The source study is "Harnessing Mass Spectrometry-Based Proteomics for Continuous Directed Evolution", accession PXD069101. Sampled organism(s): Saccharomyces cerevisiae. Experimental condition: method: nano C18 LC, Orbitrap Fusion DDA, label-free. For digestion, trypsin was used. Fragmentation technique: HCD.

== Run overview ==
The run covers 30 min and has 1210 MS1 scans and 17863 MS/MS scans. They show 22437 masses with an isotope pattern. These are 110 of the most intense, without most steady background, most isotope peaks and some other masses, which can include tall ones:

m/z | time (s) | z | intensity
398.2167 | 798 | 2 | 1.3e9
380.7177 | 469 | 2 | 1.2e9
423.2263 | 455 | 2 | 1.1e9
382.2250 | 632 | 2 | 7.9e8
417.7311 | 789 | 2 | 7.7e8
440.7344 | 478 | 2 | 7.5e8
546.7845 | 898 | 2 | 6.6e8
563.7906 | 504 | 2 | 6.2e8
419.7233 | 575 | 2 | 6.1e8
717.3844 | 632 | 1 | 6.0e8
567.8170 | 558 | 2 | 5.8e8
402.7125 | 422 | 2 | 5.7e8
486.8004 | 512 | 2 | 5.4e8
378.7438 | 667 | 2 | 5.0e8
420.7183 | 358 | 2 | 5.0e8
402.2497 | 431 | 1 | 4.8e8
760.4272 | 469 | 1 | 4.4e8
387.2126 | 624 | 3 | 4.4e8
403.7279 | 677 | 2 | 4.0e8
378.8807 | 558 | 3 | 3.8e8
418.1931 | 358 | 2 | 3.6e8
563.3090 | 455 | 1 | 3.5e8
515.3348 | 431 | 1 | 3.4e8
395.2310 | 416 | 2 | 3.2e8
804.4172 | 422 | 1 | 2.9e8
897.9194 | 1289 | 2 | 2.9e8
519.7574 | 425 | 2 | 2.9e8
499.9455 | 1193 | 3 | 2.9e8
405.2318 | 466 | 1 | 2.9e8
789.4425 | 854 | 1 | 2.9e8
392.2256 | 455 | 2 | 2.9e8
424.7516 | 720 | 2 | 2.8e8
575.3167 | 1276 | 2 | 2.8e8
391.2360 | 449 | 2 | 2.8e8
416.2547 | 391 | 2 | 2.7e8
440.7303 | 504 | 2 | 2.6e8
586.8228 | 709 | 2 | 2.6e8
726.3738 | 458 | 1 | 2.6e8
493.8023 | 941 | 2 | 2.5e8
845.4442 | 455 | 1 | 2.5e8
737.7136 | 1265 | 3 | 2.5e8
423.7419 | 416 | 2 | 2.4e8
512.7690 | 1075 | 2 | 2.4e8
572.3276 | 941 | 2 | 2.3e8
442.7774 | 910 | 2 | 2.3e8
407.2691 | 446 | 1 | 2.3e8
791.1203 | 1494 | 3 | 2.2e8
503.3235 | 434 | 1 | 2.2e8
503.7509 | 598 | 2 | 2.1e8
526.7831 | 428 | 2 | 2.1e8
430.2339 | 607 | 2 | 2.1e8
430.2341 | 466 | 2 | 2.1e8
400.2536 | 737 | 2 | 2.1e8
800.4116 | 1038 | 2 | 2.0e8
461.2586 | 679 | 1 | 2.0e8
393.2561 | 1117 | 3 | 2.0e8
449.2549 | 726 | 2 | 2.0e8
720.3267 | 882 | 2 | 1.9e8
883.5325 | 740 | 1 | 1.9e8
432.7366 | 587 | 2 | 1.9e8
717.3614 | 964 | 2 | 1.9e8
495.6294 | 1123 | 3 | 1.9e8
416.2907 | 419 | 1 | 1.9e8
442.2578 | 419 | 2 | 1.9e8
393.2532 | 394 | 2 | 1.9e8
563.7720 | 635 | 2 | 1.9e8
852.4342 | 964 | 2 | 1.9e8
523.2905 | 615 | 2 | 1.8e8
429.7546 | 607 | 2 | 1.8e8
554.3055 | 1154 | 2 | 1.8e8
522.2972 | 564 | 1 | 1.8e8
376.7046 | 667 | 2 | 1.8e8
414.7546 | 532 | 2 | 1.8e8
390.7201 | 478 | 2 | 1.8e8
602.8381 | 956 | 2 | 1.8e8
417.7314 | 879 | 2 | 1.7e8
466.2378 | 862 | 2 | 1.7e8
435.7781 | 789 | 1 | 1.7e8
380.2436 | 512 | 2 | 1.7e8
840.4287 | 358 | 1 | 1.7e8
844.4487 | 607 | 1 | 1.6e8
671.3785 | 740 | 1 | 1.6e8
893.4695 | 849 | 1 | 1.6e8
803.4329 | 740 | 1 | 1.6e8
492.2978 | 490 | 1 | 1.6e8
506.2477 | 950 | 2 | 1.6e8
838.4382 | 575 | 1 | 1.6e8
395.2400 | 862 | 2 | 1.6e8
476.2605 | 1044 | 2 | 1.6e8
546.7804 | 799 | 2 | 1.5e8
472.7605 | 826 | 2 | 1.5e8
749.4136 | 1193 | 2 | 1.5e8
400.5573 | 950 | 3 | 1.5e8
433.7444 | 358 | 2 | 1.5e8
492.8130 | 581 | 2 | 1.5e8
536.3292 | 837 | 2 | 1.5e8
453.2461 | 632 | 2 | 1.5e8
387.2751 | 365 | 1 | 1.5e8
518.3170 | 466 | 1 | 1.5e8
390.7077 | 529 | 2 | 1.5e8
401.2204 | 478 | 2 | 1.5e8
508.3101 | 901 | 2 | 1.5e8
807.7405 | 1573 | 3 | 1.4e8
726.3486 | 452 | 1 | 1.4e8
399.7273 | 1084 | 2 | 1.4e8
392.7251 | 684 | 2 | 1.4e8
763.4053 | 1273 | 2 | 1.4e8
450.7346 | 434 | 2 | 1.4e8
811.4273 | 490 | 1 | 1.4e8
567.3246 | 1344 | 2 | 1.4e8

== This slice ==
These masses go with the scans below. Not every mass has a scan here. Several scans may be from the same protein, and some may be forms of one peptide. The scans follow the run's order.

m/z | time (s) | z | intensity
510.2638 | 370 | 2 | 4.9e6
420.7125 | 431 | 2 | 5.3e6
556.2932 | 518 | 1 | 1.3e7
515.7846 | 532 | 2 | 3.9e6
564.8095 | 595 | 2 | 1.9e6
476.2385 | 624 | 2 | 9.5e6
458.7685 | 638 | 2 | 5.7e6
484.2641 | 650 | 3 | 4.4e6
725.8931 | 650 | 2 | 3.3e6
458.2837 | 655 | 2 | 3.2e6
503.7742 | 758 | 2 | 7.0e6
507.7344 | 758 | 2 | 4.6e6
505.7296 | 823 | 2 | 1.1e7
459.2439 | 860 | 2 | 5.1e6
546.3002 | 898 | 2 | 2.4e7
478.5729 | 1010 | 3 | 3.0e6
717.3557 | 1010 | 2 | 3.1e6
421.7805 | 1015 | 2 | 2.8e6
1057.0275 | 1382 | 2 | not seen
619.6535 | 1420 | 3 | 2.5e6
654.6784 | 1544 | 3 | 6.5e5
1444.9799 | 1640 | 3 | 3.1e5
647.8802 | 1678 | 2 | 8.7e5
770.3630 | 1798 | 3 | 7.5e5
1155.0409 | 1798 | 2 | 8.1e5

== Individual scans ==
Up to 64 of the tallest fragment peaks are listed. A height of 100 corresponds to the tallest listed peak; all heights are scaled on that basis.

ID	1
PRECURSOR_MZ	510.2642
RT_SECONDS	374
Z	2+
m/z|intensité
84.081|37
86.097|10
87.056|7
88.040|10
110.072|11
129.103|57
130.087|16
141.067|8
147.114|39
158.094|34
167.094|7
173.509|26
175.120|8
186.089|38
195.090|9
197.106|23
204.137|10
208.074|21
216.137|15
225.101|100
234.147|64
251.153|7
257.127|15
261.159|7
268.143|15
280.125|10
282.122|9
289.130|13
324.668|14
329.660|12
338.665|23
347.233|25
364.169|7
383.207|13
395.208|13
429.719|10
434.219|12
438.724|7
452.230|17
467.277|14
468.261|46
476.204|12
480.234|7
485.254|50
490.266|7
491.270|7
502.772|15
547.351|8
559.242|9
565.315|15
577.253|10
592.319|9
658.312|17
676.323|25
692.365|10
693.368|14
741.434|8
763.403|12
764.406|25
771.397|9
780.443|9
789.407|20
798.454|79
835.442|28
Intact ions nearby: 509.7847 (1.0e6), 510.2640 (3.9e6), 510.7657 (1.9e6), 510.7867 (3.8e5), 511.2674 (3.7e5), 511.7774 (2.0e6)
Proposed peptide: NAAATTGASQK
Confidence: secure, 98%
Also possible: nothing close
Source protein: Valine--tRNA ligase, mitochondrial (VAS1, P07806)
Matched peaks: 129.103 [y1-H2O], 147.114 [y1], 186.089 [b2], 84.081 [K-NH3 immonium], 158.094 [a2], 130.087 [y1-NH3], 257.127 [b3], 763.403 [y8], 692.365 [y7], 87.056 [a1], 490.266 [y5]

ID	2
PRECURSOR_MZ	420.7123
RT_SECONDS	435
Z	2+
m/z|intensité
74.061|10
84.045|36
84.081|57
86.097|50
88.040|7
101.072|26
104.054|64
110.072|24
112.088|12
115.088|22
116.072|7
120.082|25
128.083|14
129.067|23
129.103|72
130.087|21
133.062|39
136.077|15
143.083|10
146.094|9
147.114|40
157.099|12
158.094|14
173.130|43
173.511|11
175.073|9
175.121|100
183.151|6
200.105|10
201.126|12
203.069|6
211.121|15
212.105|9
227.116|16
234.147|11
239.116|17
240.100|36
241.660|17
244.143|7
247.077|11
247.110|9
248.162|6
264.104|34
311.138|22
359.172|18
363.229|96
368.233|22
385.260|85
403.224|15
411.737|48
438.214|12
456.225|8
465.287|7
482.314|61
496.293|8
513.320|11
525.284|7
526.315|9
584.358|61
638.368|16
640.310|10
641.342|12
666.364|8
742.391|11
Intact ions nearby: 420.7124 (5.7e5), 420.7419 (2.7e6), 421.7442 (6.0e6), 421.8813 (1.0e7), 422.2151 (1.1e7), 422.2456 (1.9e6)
Proposed peptide: no confident match

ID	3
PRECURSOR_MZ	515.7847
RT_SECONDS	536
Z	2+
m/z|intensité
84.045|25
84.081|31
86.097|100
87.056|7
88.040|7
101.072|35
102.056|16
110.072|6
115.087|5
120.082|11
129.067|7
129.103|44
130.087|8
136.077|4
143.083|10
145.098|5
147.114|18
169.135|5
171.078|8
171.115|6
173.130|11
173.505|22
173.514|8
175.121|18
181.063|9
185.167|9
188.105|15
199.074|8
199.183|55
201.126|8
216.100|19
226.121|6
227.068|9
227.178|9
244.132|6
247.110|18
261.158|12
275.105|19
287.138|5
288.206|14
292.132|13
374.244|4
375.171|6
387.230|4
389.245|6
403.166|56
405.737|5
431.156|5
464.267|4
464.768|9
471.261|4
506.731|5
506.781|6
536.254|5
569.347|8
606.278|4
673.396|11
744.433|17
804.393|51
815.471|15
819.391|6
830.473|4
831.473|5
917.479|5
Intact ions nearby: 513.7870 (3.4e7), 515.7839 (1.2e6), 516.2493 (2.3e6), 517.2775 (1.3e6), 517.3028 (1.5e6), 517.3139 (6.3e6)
Proposed peptide: LISNDNINK
Confidence: secure, 99%
Also possible: nothing close
Source protein: AP-3 complex subunit delta (APL5, Q08951)
Matched peaks: 86.097 [L/I immonium], 199.183 [a2], 804.393 [y7], 129.103 [y1-H2O], 84.081 [K-NH3 immonium], 147.114 [y1], 261.158 [y2], 227.178 [b2], 130.087 [y1-NH3], 88.040 [D immonium], 87.056 [N immonium], 506.781 [precursor-H2O²⁺], 244.132 [y2-NH3], 431.156 [internal SNDN], 917.479 [y8], 471.261 [y4-NH3], 374.244 [y3]

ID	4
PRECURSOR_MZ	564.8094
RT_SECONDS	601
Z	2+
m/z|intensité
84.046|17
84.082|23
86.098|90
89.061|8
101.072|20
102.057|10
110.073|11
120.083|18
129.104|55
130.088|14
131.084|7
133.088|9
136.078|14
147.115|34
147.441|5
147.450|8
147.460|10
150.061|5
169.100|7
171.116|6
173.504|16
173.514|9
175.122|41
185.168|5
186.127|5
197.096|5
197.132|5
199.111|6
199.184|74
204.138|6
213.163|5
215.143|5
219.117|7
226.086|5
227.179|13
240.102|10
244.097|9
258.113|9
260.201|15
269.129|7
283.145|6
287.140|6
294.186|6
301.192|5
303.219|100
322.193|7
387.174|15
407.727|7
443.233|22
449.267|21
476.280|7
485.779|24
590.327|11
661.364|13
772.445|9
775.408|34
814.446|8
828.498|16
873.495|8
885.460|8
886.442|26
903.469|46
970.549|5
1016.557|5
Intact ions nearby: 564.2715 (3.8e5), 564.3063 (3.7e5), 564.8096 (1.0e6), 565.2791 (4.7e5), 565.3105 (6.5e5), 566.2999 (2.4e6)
Proposed peptide: SAPTANAANALK
Confidence: probable, 85%
Also possible: something else (outside chance, 15%)
Source protein: Histidine--tRNA ligase, mitochondrial (HTS1, P07263)
Matched peaks: 86.098 [L/I immonium], 129.104 [y1-H2O], 147.115 [y1], 485.779 [y10²⁺], 84.082 [K-NH3 immonium], 260.201 [y2], 130.088 [y1-NH3], 772.445 [y8], 873.495 [y9], 131.084 [a2], 294.186 [y6²⁺], 970.549 [y10]

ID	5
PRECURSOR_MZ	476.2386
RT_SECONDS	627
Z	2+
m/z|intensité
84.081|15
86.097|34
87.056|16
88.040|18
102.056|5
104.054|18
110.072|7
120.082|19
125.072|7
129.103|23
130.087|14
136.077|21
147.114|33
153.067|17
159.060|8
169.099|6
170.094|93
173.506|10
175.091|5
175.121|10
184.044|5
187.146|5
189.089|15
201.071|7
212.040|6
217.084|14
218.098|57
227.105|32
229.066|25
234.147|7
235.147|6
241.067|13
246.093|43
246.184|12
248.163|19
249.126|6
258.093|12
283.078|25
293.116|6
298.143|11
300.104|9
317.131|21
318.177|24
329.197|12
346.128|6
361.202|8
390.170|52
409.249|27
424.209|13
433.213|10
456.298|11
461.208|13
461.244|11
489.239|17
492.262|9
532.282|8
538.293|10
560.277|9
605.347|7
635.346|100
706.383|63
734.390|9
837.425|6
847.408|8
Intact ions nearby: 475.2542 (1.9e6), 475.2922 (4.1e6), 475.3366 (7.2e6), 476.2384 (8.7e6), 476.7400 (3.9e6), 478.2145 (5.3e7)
Proposed peptide: NMAPEYVK
Confidence: secure, 99%
Also possible: nothing close
Source protein: Protein disulfide-isomerase (PDI1, P17967)
Matched peaks: 635.346 [y5], 706.383 [y6], 218.098 [a2], 390.170 [internal PEY], 246.093 [b2], 147.114 [y1], 227.105 [internal PE], 409.249 [y3], 229.066 [b2-NH3], 318.177 [y5²⁺], 129.103 [y1-H2O], 136.077 [Y immonium], 317.131 [b3], 104.054 [M immonium], 489.239 [internal PEYV], 87.056 [a1], 84.081 [K-NH3 immonium], 130.087 [y1-NH3], 461.208 [internal APEY], 246.184 [y2], 298.143 [internal APE], 538.293 [y4], 300.104 [b3-NH3], 293.116 [internal EY], 169.099 [internal AP], 837.425 [y7], 102.056 [E immonium]

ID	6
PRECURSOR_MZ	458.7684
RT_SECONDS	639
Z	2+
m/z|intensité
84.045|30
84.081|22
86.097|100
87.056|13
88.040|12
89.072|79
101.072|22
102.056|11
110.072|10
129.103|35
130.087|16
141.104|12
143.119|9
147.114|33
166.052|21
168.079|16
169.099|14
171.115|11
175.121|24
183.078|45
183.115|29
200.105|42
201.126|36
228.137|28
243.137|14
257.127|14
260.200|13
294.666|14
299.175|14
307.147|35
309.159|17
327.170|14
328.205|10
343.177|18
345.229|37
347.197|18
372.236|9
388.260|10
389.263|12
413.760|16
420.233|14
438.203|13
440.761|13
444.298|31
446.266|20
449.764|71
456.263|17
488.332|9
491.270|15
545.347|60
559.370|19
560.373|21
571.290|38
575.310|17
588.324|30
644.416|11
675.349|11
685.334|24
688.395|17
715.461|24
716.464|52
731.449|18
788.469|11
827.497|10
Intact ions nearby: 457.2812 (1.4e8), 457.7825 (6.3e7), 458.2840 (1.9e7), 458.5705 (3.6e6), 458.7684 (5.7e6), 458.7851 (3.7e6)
Proposed peptide: QGSVTVGLR
Confidence: secure, 99%
Also possible: nothing close
Source protein: Proteasome subunit alpha type-6 (PRE5, P40302)
Matched peaks: 86.097 [L/I immonium], 449.764 [precursor-H2O²⁺], 545.347 [y5], 345.229 [y3], 444.298 [y4], 84.045 [Q-NH3 immonium], 175.121 [y1], 101.072 [a1], 731.449 [y7], 168.079 [b2-H2O], 644.416 [y6], 788.469 [y8], 328.205 [y3-NH3]

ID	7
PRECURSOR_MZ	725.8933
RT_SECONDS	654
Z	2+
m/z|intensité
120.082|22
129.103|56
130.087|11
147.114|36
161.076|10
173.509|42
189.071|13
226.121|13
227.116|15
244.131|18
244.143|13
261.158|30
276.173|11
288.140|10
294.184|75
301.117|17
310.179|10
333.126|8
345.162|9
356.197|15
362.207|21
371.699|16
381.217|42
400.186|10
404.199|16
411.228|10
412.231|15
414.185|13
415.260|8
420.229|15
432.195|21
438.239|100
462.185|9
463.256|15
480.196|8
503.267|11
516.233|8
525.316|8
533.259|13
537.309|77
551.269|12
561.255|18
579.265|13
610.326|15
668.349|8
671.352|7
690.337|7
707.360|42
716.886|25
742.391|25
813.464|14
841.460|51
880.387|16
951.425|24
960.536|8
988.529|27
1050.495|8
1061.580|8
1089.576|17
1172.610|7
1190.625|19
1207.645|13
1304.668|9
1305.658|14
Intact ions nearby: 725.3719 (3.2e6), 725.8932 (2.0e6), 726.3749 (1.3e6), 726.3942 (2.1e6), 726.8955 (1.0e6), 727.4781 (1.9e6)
Proposed peptide: SRPSTAAAVFTTNK
Confidence: secure, 99%
Also possible: nothing close
Source protein: Arginine biosynthesis bifunctional protein ArgJ, mitochondrial (ARG7, Q04728)
Matched peaks: 129.103 [y1-H2O], 841.460 [b9], 147.114 [y1], 261.158 [y2], 988.529 [b10], 716.886 [precursor-H2O²⁺], 742.391 [b8], 120.082 [F immonium], 362.207 [y3], 1190.625 [b12], 244.131 [y2-NH3], 1089.576 [b11], 371.699 [b8²⁺], 412.231 [b9-H2O²⁺], 463.256 [y4], 610.326 [y5], 227.116 [b2-NH3], 813.464 [a9], 1207.645 [y12], 244.143 [b2], 130.087 [y1-NH3], 1304.668 [b13], 1061.580 [a11], 960.536 [a10], 1172.610 [b12-H2O], 671.352 [b7]

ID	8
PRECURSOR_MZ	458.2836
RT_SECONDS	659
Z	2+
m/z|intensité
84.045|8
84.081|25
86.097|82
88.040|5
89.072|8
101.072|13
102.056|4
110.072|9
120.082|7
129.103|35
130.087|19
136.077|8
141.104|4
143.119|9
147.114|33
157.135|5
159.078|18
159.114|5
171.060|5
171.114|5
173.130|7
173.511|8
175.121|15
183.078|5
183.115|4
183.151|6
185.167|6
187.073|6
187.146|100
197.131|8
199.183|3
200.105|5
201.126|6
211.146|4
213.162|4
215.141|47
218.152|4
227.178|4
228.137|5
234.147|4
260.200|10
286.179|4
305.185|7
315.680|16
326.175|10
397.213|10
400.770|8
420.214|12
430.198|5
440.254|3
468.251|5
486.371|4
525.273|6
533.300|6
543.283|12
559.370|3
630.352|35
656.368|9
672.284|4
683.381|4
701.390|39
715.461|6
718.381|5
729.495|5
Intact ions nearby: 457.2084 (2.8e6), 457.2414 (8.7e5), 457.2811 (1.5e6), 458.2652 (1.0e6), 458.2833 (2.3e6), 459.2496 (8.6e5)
Proposed peptide: DADKLIIK
Confidence: secure, 99%
Also possible: nothing close
Source protein: Isoleucine--tRNA ligase, cytoplasmic (ILS1, P09436)
Matched peaks: 86.097 [L/I immonium], 129.103 [y1-H2O], 147.114 [y1], 84.081 [K-NH3 immonium], 130.087 [y1-NH3], 159.078 [a2], 543.283 [b5], 260.200 [y2], 656.368 [b6], 400.770 [y7²⁺], 187.073 [b2], 525.273 [b5-H2O], 729.495 [y6], 88.040 [a1], 430.198 [b4], 486.371 [y4]

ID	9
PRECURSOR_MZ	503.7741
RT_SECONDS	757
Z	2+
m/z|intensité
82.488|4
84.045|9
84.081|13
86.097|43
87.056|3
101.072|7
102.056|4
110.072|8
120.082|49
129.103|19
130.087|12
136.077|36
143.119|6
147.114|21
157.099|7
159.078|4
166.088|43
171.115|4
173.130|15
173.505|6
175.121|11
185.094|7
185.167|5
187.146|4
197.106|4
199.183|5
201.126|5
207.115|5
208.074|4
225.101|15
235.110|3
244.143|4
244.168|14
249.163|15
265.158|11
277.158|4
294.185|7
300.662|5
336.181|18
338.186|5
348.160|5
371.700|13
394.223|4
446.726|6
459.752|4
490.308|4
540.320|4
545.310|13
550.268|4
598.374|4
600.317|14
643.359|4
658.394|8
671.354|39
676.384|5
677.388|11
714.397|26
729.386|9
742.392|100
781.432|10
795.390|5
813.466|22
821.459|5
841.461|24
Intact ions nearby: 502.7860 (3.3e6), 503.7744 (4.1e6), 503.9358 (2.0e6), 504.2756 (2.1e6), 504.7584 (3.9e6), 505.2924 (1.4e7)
Against scan 7, this peptide measures about 444.24 Da lighter. The peaks in common include that scan's b2, b7, b8, b8²⁺ and b9. Moved by the same mass: scan 7's y5 to 166.088 (y1 here).
Proposed peptide: SRPSTAAAVF
Confidence: secure, 98%
Also possible: nothing close
Source protein: Arginine biosynthesis bifunctional protein ArgJ, mitochondrial (ARG7, Q04728)
Matched peaks: 742.392 [b8], 120.082 [F immonium], 166.088 [y1], 671.354 [b7], 714.397 [a8], 841.461 [b9], 813.466 [a9], 336.181 [b7²⁺], 600.317 [b6], 371.700 [b8²⁺], 265.158 [y2], 300.662 [b6²⁺], 643.359 [a7], 244.143 [b2]

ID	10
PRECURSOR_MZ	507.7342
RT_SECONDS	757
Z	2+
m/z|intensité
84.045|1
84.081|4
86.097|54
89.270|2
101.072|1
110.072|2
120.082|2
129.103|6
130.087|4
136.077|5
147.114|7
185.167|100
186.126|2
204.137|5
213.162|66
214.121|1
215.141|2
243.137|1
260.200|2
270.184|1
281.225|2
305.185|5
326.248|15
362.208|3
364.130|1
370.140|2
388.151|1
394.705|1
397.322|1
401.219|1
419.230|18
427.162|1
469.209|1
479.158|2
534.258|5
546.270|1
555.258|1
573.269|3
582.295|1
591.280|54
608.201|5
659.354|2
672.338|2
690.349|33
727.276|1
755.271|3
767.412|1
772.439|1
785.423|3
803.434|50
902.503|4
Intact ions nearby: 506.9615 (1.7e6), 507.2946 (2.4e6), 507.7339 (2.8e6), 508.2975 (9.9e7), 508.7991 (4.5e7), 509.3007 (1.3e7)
Proposed peptide: [-17.0265]-QDHDEFLK
Confidence: secure, 99%
Also possible: nothing close
Source protein: Aromatic/aminoadipate aminotransferase 1 (ARO8, P53090)
Matched peaks: 86.097 [L/I immonium], 147.114 [y1], 129.103 [y1-H2O], 608.201 [b5], 130.087 [y1-NH3], 84.081 [K-NH3 immonium], 755.271 [b6], 479.158 [b4], 120.082 [F immonium], 260.200 [y2], 110.072 [H immonium], 84.045 [a1], 364.130 [b3], 394.705 [y6²⁺], 101.072 [Q immonium], 727.276 [a6]

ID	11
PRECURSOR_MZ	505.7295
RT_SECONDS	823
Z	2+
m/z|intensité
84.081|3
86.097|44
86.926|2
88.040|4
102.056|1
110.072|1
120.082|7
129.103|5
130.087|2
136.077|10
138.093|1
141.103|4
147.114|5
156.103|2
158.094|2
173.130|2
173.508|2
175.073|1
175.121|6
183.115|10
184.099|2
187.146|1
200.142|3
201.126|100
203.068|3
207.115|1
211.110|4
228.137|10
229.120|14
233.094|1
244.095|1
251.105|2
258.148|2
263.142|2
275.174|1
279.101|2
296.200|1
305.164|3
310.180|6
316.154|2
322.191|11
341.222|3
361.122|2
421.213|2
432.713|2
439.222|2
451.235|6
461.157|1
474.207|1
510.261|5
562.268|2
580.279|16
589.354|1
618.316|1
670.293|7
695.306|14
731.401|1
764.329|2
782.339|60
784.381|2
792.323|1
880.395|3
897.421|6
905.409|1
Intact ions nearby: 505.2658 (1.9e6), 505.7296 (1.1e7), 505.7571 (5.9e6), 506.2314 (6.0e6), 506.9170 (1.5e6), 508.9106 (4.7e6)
Proposed peptide: DLSDEEFR
Confidence: secure, 99%
Also possible: nothing close
Source protein: Ornithine carbamoyltransferase (ARG3, P05150)
Matched peaks: 201.126 [a2], 782.339 [y6], 86.097 [L/I immonium], 580.279 [y4], 229.120 [b2], 695.306 [y5], 322.191 [y2], 120.082 [F immonium], 175.121 [y1], 451.235 [y3], 211.110 [b2-H2O], 88.040 [a1], 305.164 [y2-NH3], 203.068 [internal SD], 562.268 [y4-H2O], 764.329 [y6-H2O], 316.154 [b3], 158.094 [y1-NH3], 102.056 [E immonium], 461.157 [internal SDEE], 175.073 [internal SD-CO]

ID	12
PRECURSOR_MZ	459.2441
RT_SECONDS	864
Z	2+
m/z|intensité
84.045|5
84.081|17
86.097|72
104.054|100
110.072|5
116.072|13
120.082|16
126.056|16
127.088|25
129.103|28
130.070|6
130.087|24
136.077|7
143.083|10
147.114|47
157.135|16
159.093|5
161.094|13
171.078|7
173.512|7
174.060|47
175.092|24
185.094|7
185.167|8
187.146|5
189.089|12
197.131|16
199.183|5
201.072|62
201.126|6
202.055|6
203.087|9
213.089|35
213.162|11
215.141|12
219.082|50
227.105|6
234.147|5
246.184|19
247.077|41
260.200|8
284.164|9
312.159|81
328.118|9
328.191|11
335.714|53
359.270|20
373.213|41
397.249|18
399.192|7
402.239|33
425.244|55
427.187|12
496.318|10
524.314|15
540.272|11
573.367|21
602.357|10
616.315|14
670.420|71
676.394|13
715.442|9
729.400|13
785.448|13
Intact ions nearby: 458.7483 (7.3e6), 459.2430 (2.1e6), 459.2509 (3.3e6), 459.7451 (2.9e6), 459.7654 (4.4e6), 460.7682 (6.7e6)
Proposed peptide: STLGWPEK
Confidence: probable, 95%
Also possible: nothing close
Source protein: Valine--tRNA ligase, mitochondrial (VAS1, P07806)
Matched peaks: 86.097 [L/I immonium], 147.114 [y1], 373.213 [y3], 129.103 [y1-H2O], 130.087 [y1-NH3], 84.081 [K-NH3 immonium], 616.315 [y5], 729.400 [y6], 161.094 [a2], 189.089 [b2], 284.164 [b3-H2O], 171.078 [b2-H2O], 159.093 [W immonium], 84.045 [E-H2O immonium]

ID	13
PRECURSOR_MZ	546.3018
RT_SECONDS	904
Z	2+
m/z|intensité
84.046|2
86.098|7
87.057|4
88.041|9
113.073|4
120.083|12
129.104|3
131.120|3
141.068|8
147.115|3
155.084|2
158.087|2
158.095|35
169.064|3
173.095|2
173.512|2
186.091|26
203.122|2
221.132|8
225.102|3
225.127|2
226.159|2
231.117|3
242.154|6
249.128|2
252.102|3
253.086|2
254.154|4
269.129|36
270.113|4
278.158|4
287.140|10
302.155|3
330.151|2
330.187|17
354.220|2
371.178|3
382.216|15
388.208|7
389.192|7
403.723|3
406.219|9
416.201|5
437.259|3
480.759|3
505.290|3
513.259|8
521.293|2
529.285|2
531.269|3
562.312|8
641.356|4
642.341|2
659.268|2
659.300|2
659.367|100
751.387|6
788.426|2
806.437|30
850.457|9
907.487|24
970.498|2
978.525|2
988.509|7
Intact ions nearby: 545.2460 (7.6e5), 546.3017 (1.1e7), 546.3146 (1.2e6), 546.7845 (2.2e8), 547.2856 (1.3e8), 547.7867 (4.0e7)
Proposed peptide: LQVTEFAQR
Confidence: probable, 90%
Also possible: nothing close
Source protein: Arginine biosynthesis bifunctional protein ArgJ, mitochondrial (ARG7, Q04728)
Matched peaks: 158.095 [y1-NH3], 120.083 [F immonium], 850.457 [y7], 86.098 [L/I immonium], 242.154 [b2], 751.387 [y6], 84.046 [E-H2O immonium], 521.293 [y4], 225.127 [b2-NH3]

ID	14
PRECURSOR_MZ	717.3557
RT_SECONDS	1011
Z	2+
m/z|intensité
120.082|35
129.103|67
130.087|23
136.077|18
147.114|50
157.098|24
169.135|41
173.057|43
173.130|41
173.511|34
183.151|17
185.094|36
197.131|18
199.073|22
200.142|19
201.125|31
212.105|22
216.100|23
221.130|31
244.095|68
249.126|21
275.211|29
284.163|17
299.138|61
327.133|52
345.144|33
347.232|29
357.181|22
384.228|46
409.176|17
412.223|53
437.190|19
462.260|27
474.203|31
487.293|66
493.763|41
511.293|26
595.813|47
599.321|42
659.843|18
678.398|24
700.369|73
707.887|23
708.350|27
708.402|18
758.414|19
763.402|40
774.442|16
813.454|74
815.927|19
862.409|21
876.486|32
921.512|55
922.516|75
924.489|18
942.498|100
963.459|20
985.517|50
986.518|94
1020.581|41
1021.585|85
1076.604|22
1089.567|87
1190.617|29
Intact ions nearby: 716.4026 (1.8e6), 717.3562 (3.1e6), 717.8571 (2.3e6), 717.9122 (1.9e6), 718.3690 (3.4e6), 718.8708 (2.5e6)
Proposed peptide: N[+0.9840]GATFELTHDSLK
Confidence: secure, 99%
Also possible: nothing close
Source protein: Ornithine carbamoyltransferase (ARG3, P05150)
Matched peaks: 942.498 [y8], 1089.567 [y9], 813.454 [y7], 700.369 [y6], 244.095 [b3], 129.103 [y1-H2O], 327.133 [b4-H2O], 147.114 [y1], 595.813 [y10²⁺], 173.057 [b2], 599.321 [y5], 120.082 [F immonium], 345.144 [b4], 474.203 [b5-H2O], 347.232 [y3], 1190.617 [y10], 462.260 [y4], 708.350 [precursor-H2O²⁺], 216.100 [a3], 130.087 [y1-NH3], 924.489 [y8-H2O], 659.843 [y12²⁺]

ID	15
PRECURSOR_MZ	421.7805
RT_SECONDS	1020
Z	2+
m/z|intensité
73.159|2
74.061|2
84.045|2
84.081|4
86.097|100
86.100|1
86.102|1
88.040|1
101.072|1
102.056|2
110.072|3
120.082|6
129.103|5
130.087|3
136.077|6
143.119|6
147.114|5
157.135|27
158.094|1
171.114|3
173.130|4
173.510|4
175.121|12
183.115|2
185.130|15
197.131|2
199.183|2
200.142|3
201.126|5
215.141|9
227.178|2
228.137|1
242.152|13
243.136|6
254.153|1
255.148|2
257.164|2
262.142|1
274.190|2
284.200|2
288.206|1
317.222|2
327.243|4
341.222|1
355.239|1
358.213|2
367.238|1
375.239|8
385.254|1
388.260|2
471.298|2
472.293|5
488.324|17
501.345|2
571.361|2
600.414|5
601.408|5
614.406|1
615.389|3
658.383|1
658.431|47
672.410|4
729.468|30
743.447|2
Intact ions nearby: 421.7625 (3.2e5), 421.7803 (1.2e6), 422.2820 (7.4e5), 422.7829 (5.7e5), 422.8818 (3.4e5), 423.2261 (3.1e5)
Proposed peptide: LAGLLTVR
Confidence: secure, 99%
Also possible: nothing close
Source protein: Homocitrate dehydratase, mitochondrial (ACO2, P39533)
Matched peaks: 86.097 [L/I immonium], 658.431 [y6], 729.468 [y7], 157.135 [a2], 488.324 [y4], 185.130 [b2], 242.152 [b3], 175.121 [y1], 215.141 [internal LT], 375.239 [y3], 143.119 [internal GL-CO], 601.408 [y5], 201.126 [internal TV], 173.130 [internal TV-CO], 327.243 [a4], 171.114 [internal GL], 74.061 [T immonium], 358.213 [y3-NH3], 257.164 [y2-NH3], 183.115 [internal TV-H2O], 274.190 [y2], 197.131 [internal LT-H2O], 199.183 [internal LL-CO], 471.298 [y4-NH3], 284.200 [internal GLL], 227.178 [internal LL], 158.094 [y1-NH3], 355.239 [b4]

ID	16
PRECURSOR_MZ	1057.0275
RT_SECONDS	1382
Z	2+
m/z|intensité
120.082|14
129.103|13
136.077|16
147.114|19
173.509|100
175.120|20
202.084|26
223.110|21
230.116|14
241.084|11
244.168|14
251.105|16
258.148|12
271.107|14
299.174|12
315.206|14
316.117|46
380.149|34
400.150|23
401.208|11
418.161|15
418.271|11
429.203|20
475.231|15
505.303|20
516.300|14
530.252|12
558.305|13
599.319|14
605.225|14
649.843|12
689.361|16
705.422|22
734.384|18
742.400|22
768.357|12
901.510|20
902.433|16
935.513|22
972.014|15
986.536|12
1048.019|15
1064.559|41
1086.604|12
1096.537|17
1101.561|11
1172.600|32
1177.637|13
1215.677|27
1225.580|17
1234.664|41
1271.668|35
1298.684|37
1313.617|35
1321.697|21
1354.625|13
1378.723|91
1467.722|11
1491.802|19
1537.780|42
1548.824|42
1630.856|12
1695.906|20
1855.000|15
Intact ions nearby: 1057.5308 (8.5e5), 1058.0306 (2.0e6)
Proposed peptide: NSSEFGLGSGIETESLSTGLK
Confidence: secure, 99%
Also possible: nothing close
Source protein: Magnesium-activated aldehyde dehydrogenase, cytosolic (ALD6, P54115)
Matched peaks: 1378.723 [y14], 1548.824 [y16], 1064.559 [y10], 1234.664 [y12], 202.084 [b2], 400.150 [b4-H2O], 935.513 [y9], 705.422 [y7], 1321.697 [y13], 1695.906 [y17], 505.303 [y5], 1491.802 [y15], 147.114 [y1], 1048.019 [precursor-H2O²⁺], 418.161 [b4], 120.082 [F immonium], 271.107 [b3-H2O], 605.225 [b6-NH3], 129.103 [y1-H2O], 1177.637 [y11], 258.148 [internal LGS], 418.271 [y4], 401.208 [internal GIET]

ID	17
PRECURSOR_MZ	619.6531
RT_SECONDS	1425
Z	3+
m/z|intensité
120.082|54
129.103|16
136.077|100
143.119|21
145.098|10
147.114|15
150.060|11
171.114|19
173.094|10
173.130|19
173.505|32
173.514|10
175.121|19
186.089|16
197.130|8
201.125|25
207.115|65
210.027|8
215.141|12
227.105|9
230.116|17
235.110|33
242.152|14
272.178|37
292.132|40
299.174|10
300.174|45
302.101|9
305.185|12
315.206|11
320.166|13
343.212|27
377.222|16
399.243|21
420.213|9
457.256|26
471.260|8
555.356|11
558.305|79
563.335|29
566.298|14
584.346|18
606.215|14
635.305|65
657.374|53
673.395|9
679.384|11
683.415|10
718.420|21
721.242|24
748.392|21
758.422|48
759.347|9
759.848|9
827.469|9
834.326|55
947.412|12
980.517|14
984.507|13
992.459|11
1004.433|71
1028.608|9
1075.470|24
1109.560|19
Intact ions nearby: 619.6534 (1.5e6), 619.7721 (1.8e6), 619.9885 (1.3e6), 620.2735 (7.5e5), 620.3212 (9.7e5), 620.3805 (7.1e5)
Proposed peptide: KLLEAYFDEISQDTGK
Confidence: secure, 99%
Also possible: nothing close
Source protein: Eukaryotic peptide chain release factor subunit 1 (SUP45, P12385)
Matched peaks: 136.077 [Y immonium], 635.305 [y6], 120.082 [F immonium], 718.420 [b6], 748.392 [y7], 1109.560 [b9], 129.103 [y1-H2O], 147.114 [y1], 980.517 [b8], 305.185 [y3], 992.459 [y9], 555.356 [b5], 420.213 [y4]

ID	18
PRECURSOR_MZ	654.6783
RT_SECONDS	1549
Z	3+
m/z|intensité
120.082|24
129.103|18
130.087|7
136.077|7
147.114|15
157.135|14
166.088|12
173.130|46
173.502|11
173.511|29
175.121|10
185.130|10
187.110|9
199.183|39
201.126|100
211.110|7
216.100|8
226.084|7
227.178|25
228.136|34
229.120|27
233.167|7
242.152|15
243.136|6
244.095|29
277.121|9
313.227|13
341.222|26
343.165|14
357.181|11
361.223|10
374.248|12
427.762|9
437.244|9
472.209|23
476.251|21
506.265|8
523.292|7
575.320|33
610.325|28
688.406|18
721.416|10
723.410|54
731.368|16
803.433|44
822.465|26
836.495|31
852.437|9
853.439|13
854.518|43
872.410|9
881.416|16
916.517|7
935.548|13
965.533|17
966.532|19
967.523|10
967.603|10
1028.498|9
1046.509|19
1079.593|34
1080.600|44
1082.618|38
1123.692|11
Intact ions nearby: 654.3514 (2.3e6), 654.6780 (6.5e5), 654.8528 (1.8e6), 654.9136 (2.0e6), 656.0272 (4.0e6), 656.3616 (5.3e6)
Proposed peptide: IDSDKLTDSAIDIVDSVR
Confidence: probable, 90%
Also possible: nothing close
Source protein: DNA-directed RNA polymerase I subunit RPA49 (RPA49, Q01080)
Matched peaks: 201.126 [a2], 803.433 [y7], 575.320 [y5], 229.120 [b2], 476.251 [y4], 1046.509 [b10], 688.406 [y6], 361.223 [y3], 175.121 [y1], 1028.498 [b10-H2O], 916.517 [y8], 211.110 [b2-H2O]

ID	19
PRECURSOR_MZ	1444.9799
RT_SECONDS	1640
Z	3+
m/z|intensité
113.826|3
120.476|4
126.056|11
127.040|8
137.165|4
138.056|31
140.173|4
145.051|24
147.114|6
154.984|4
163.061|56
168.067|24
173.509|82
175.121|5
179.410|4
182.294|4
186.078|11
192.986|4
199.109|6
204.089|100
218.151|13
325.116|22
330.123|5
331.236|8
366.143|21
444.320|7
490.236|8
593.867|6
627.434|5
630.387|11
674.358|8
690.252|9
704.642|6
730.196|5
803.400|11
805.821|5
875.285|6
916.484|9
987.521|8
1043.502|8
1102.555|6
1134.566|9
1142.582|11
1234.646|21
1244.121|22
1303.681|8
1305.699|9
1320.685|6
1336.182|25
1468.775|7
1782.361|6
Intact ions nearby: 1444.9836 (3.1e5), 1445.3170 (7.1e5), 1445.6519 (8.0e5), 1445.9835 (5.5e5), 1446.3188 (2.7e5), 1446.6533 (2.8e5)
Proposed peptide: LAPTYQELADTYANATSDVLIAK plus an N-glycan near 1865 Da; its composition is open
Confidence: probable, 90%
Also possible: nothing close
Source protein: Protein disulfide-isomerase (PDI1, P17967)
Matched peaks: 204.089 [HexNAc oxonium], 138.056 [HexNAc fragment oxonium], 1336.182 [Y1²⁺], 168.067 [HexNAc-2H2O oxonium], 366.143 [HexHexNAc oxonium], 1234.646 [Y0²⁺], 218.151 [y2], 1142.582 [y21²⁺], 803.400 [b7], 186.078 [HexNAc-H2O oxonium], 916.484 [b8], 674.358 [b6], 987.521 [b9], 331.236 [y3], 490.236 [internal PTYQ], 444.320 [y4], 147.114 [y1], 199.109 [internal PT], 1102.555 [b10]

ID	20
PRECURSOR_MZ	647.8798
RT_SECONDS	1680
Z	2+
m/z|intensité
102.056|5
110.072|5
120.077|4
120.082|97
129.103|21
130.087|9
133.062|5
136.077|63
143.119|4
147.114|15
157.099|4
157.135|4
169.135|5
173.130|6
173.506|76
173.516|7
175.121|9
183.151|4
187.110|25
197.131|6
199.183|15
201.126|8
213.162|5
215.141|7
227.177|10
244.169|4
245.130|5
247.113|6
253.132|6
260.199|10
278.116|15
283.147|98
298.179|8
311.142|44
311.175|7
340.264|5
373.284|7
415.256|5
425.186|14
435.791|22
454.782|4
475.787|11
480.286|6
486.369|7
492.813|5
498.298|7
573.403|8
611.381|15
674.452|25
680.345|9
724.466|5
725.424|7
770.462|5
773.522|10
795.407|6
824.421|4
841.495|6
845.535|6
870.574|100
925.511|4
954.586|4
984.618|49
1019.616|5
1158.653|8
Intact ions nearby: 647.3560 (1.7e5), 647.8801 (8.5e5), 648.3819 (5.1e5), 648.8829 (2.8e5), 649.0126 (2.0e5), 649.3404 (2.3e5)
Proposed peptide: FYNPVTSLLLK
Confidence: secure, 99%
Also possible: nothing close
Source protein: Ribosome biogenesis protein BMS1 (BMS1, Q08965)
Matched peaks: 870.574 [y8], 283.147 [a2], 120.082 [F immonium], 136.077 [Y immonium], 984.618 [y9], 311.142 [b2], 674.452 [y6], 435.791 [y8²⁺], 129.103 [y1-H2O], 199.183 [internal LL-CO], 278.116 [internal YN], 611.381 [internal PVTSLL], 147.114 [y1], 425.186 [b3], 227.177 [internal LL], 260.199 [y2], 773.522 [y7], 130.087 [y1-NH3], 573.403 [y5], 298.179 [internal PVT], 201.126 [internal VT], 498.298 [internal PVTSL], 486.369 [y4], 373.284 [y3], 311.175 [internal NPV], 197.131 [internal PV], 173.130 [internal VT-CO], 169.135 [internal PV-CO], 492.813 [y9²⁺], 415.256 [internal TSLL], 340.264 [internal LLL]

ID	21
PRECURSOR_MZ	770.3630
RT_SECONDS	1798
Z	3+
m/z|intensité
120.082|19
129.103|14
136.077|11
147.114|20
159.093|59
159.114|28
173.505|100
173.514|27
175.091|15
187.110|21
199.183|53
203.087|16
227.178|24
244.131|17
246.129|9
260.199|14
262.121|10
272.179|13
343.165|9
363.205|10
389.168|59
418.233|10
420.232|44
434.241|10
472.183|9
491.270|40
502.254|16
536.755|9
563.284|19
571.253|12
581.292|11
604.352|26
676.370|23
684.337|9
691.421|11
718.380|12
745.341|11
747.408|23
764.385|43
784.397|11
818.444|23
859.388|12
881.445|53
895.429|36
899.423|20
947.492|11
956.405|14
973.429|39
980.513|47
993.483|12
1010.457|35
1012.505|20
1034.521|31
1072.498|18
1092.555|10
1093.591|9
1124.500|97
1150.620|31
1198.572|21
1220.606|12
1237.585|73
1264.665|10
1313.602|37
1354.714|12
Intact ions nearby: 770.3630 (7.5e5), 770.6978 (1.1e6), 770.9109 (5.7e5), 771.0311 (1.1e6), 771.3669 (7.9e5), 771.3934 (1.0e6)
Proposed peptide: MAWIGDANNVINDMC[+57.0215]IAC[+57.0215]LK
Confidence: secure, 99%
Also possible: nothing close
Source protein: Ornithine carbamoyltransferase (ARG3, P05150)
Matched peaks: 1124.500 [y9], 1237.585 [y10], 389.168 [b3], 159.093 [W immonium], 420.232 [y3], 764.385 [y6], 491.270 [y4], 973.429 [b9], 895.429 [y7], 1010.457 [y8], 604.352 [y5], 147.114 [y1], 1072.498 [b10], 502.254 [b4], 203.087 [b2], 175.091 [a2], 260.199 [y2], 956.405 [b9-NH3], 129.103 [y1-H2O], 859.388 [b8], 745.341 [b7], 343.165 [internal IND]

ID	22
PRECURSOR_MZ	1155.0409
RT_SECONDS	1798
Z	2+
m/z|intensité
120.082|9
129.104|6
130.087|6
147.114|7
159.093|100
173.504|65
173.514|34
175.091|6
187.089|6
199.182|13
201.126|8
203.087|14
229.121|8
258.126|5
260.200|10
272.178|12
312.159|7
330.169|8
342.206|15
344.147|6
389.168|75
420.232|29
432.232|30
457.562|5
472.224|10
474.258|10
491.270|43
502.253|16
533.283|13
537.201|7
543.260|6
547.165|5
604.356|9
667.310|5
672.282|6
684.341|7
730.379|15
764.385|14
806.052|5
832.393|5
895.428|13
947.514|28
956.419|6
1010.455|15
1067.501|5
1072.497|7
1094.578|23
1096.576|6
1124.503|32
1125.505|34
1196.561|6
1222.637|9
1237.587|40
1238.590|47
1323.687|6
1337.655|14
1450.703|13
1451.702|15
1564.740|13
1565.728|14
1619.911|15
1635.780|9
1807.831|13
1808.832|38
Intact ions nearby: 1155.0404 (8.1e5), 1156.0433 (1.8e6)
The same neutral mass as scan 21, at another charge and at about the same time. Shared peaks include that scan's y3, y4, y5, y6, y7, y8, y9 and y10.
Proposed peptide: MAWIGDANNVINDMC[+57.0215]IAC[+57.0215]LK
Confidence: secure, 99%
Also possible: nothing close
Source protein: Ornithine carbamoyltransferase (ARG3, P05150)
Matched peaks: 159.093 [W immonium], 389.168 [b3], 1238.590 [y10 isotope], 491.270 [y4], 1237.587 [y10], 1125.505 [y9 isotope], 1124.503 [y9], 420.232 [y3], 502.253 [b4], 1010.455 [y8], 1451.702 [y12 isotope], 203.087 [b2], 764.385 [y6], 895.428 [y7], 1450.703 [y12], 1807.831 [y16], 1564.740 [y13], 472.224 [internal WIGD], 474.258 [a4], 260.200 [y2], 1635.780 [y14], 604.356 [y5], 147.114 [y1], 1072.497 [b10], 129.104 [y1-H2O], 175.091 [a2], 130.087 [y1-NH3], 258.126 [internal AW]

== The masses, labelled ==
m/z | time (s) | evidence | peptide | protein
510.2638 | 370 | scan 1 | NAAATTGASQK | VAS1
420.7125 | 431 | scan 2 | no label | -
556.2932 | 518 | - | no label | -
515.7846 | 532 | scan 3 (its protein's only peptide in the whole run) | LISNDNINK | APL5 (rests on one peptide)
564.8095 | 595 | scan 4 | SAPTANAANALK | HTS1
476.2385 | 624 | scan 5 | NMAPEYVK | PDI1
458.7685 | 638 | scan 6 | QGSVTVGLR | PRE5
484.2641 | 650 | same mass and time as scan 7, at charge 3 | SRPSTAAAVFTTNK | ARG7
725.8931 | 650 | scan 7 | SRPSTAAAVFTTNK | ARG7
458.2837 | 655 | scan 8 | DADKLIIK | ILS1
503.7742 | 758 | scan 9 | SRPSTAAAVF | ARG7
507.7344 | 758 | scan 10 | [-17.0265]-QDHDEFLK | ARO8
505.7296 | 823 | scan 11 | DLSDEEFR | ARG3
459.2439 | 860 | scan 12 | STLGWPEK | VAS1
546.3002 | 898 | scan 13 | LQVTEFAQR | ARG7
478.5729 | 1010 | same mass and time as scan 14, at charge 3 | N[+0.9840]GATFELTHDSLK | ARG3
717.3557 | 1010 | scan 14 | N[+0.9840]GATFELTHDSLK | ARG3
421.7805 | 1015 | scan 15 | LAGLLTVR | ACO2
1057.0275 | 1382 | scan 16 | NSSEFGLGSGIETESLSTGLK | ALD6
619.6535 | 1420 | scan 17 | KLLEAYFDEISQDTGK | SUP45
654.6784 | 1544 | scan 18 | IDSDKLTDSAIDIVDSVR | RPA49
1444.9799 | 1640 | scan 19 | LAPTYQELADTYANATSDVLIAK plus an N-glycan near 1865 Da; its composition is open | PDI1
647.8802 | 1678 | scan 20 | FYNPVTSLLLK | BMS1
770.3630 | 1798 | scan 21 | MAWIGDANNVINDMC[+57.0215]IAC[+57.0215]LK | ARG3
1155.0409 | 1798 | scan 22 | MAWIGDANNVINDMC[+57.0215]IAC[+57.0215]LK | ARG3

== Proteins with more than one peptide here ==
- Scans 1 and 12: 2 peptides of Valine--tRNA ligase, mitochondrial (VAS1, P07806). These scans cover residues 101-111 and 640-647 of its 1104 residues.
- Scans 5 and 19: 2 peptides of Protein disulfide-isomerase (PDI1, P17967). These scans cover residues 66-73 and 412-434 of its 522 residues.
- Scans 7, 9 and 13: 3 peptides of Arginine biosynthesis bifunctional protein ArgJ, mitochondrial (ARG7, Q04728). These scans cover residues 58-71 and 283-291 of its 441 residues.
- Scans 11, 14, 21 and 22: 3 peptides of Ornithine carbamoyltransferase (ARG3, P05150). These scans cover residues 19-26, 177-196 and 226-238 of its 338 residues.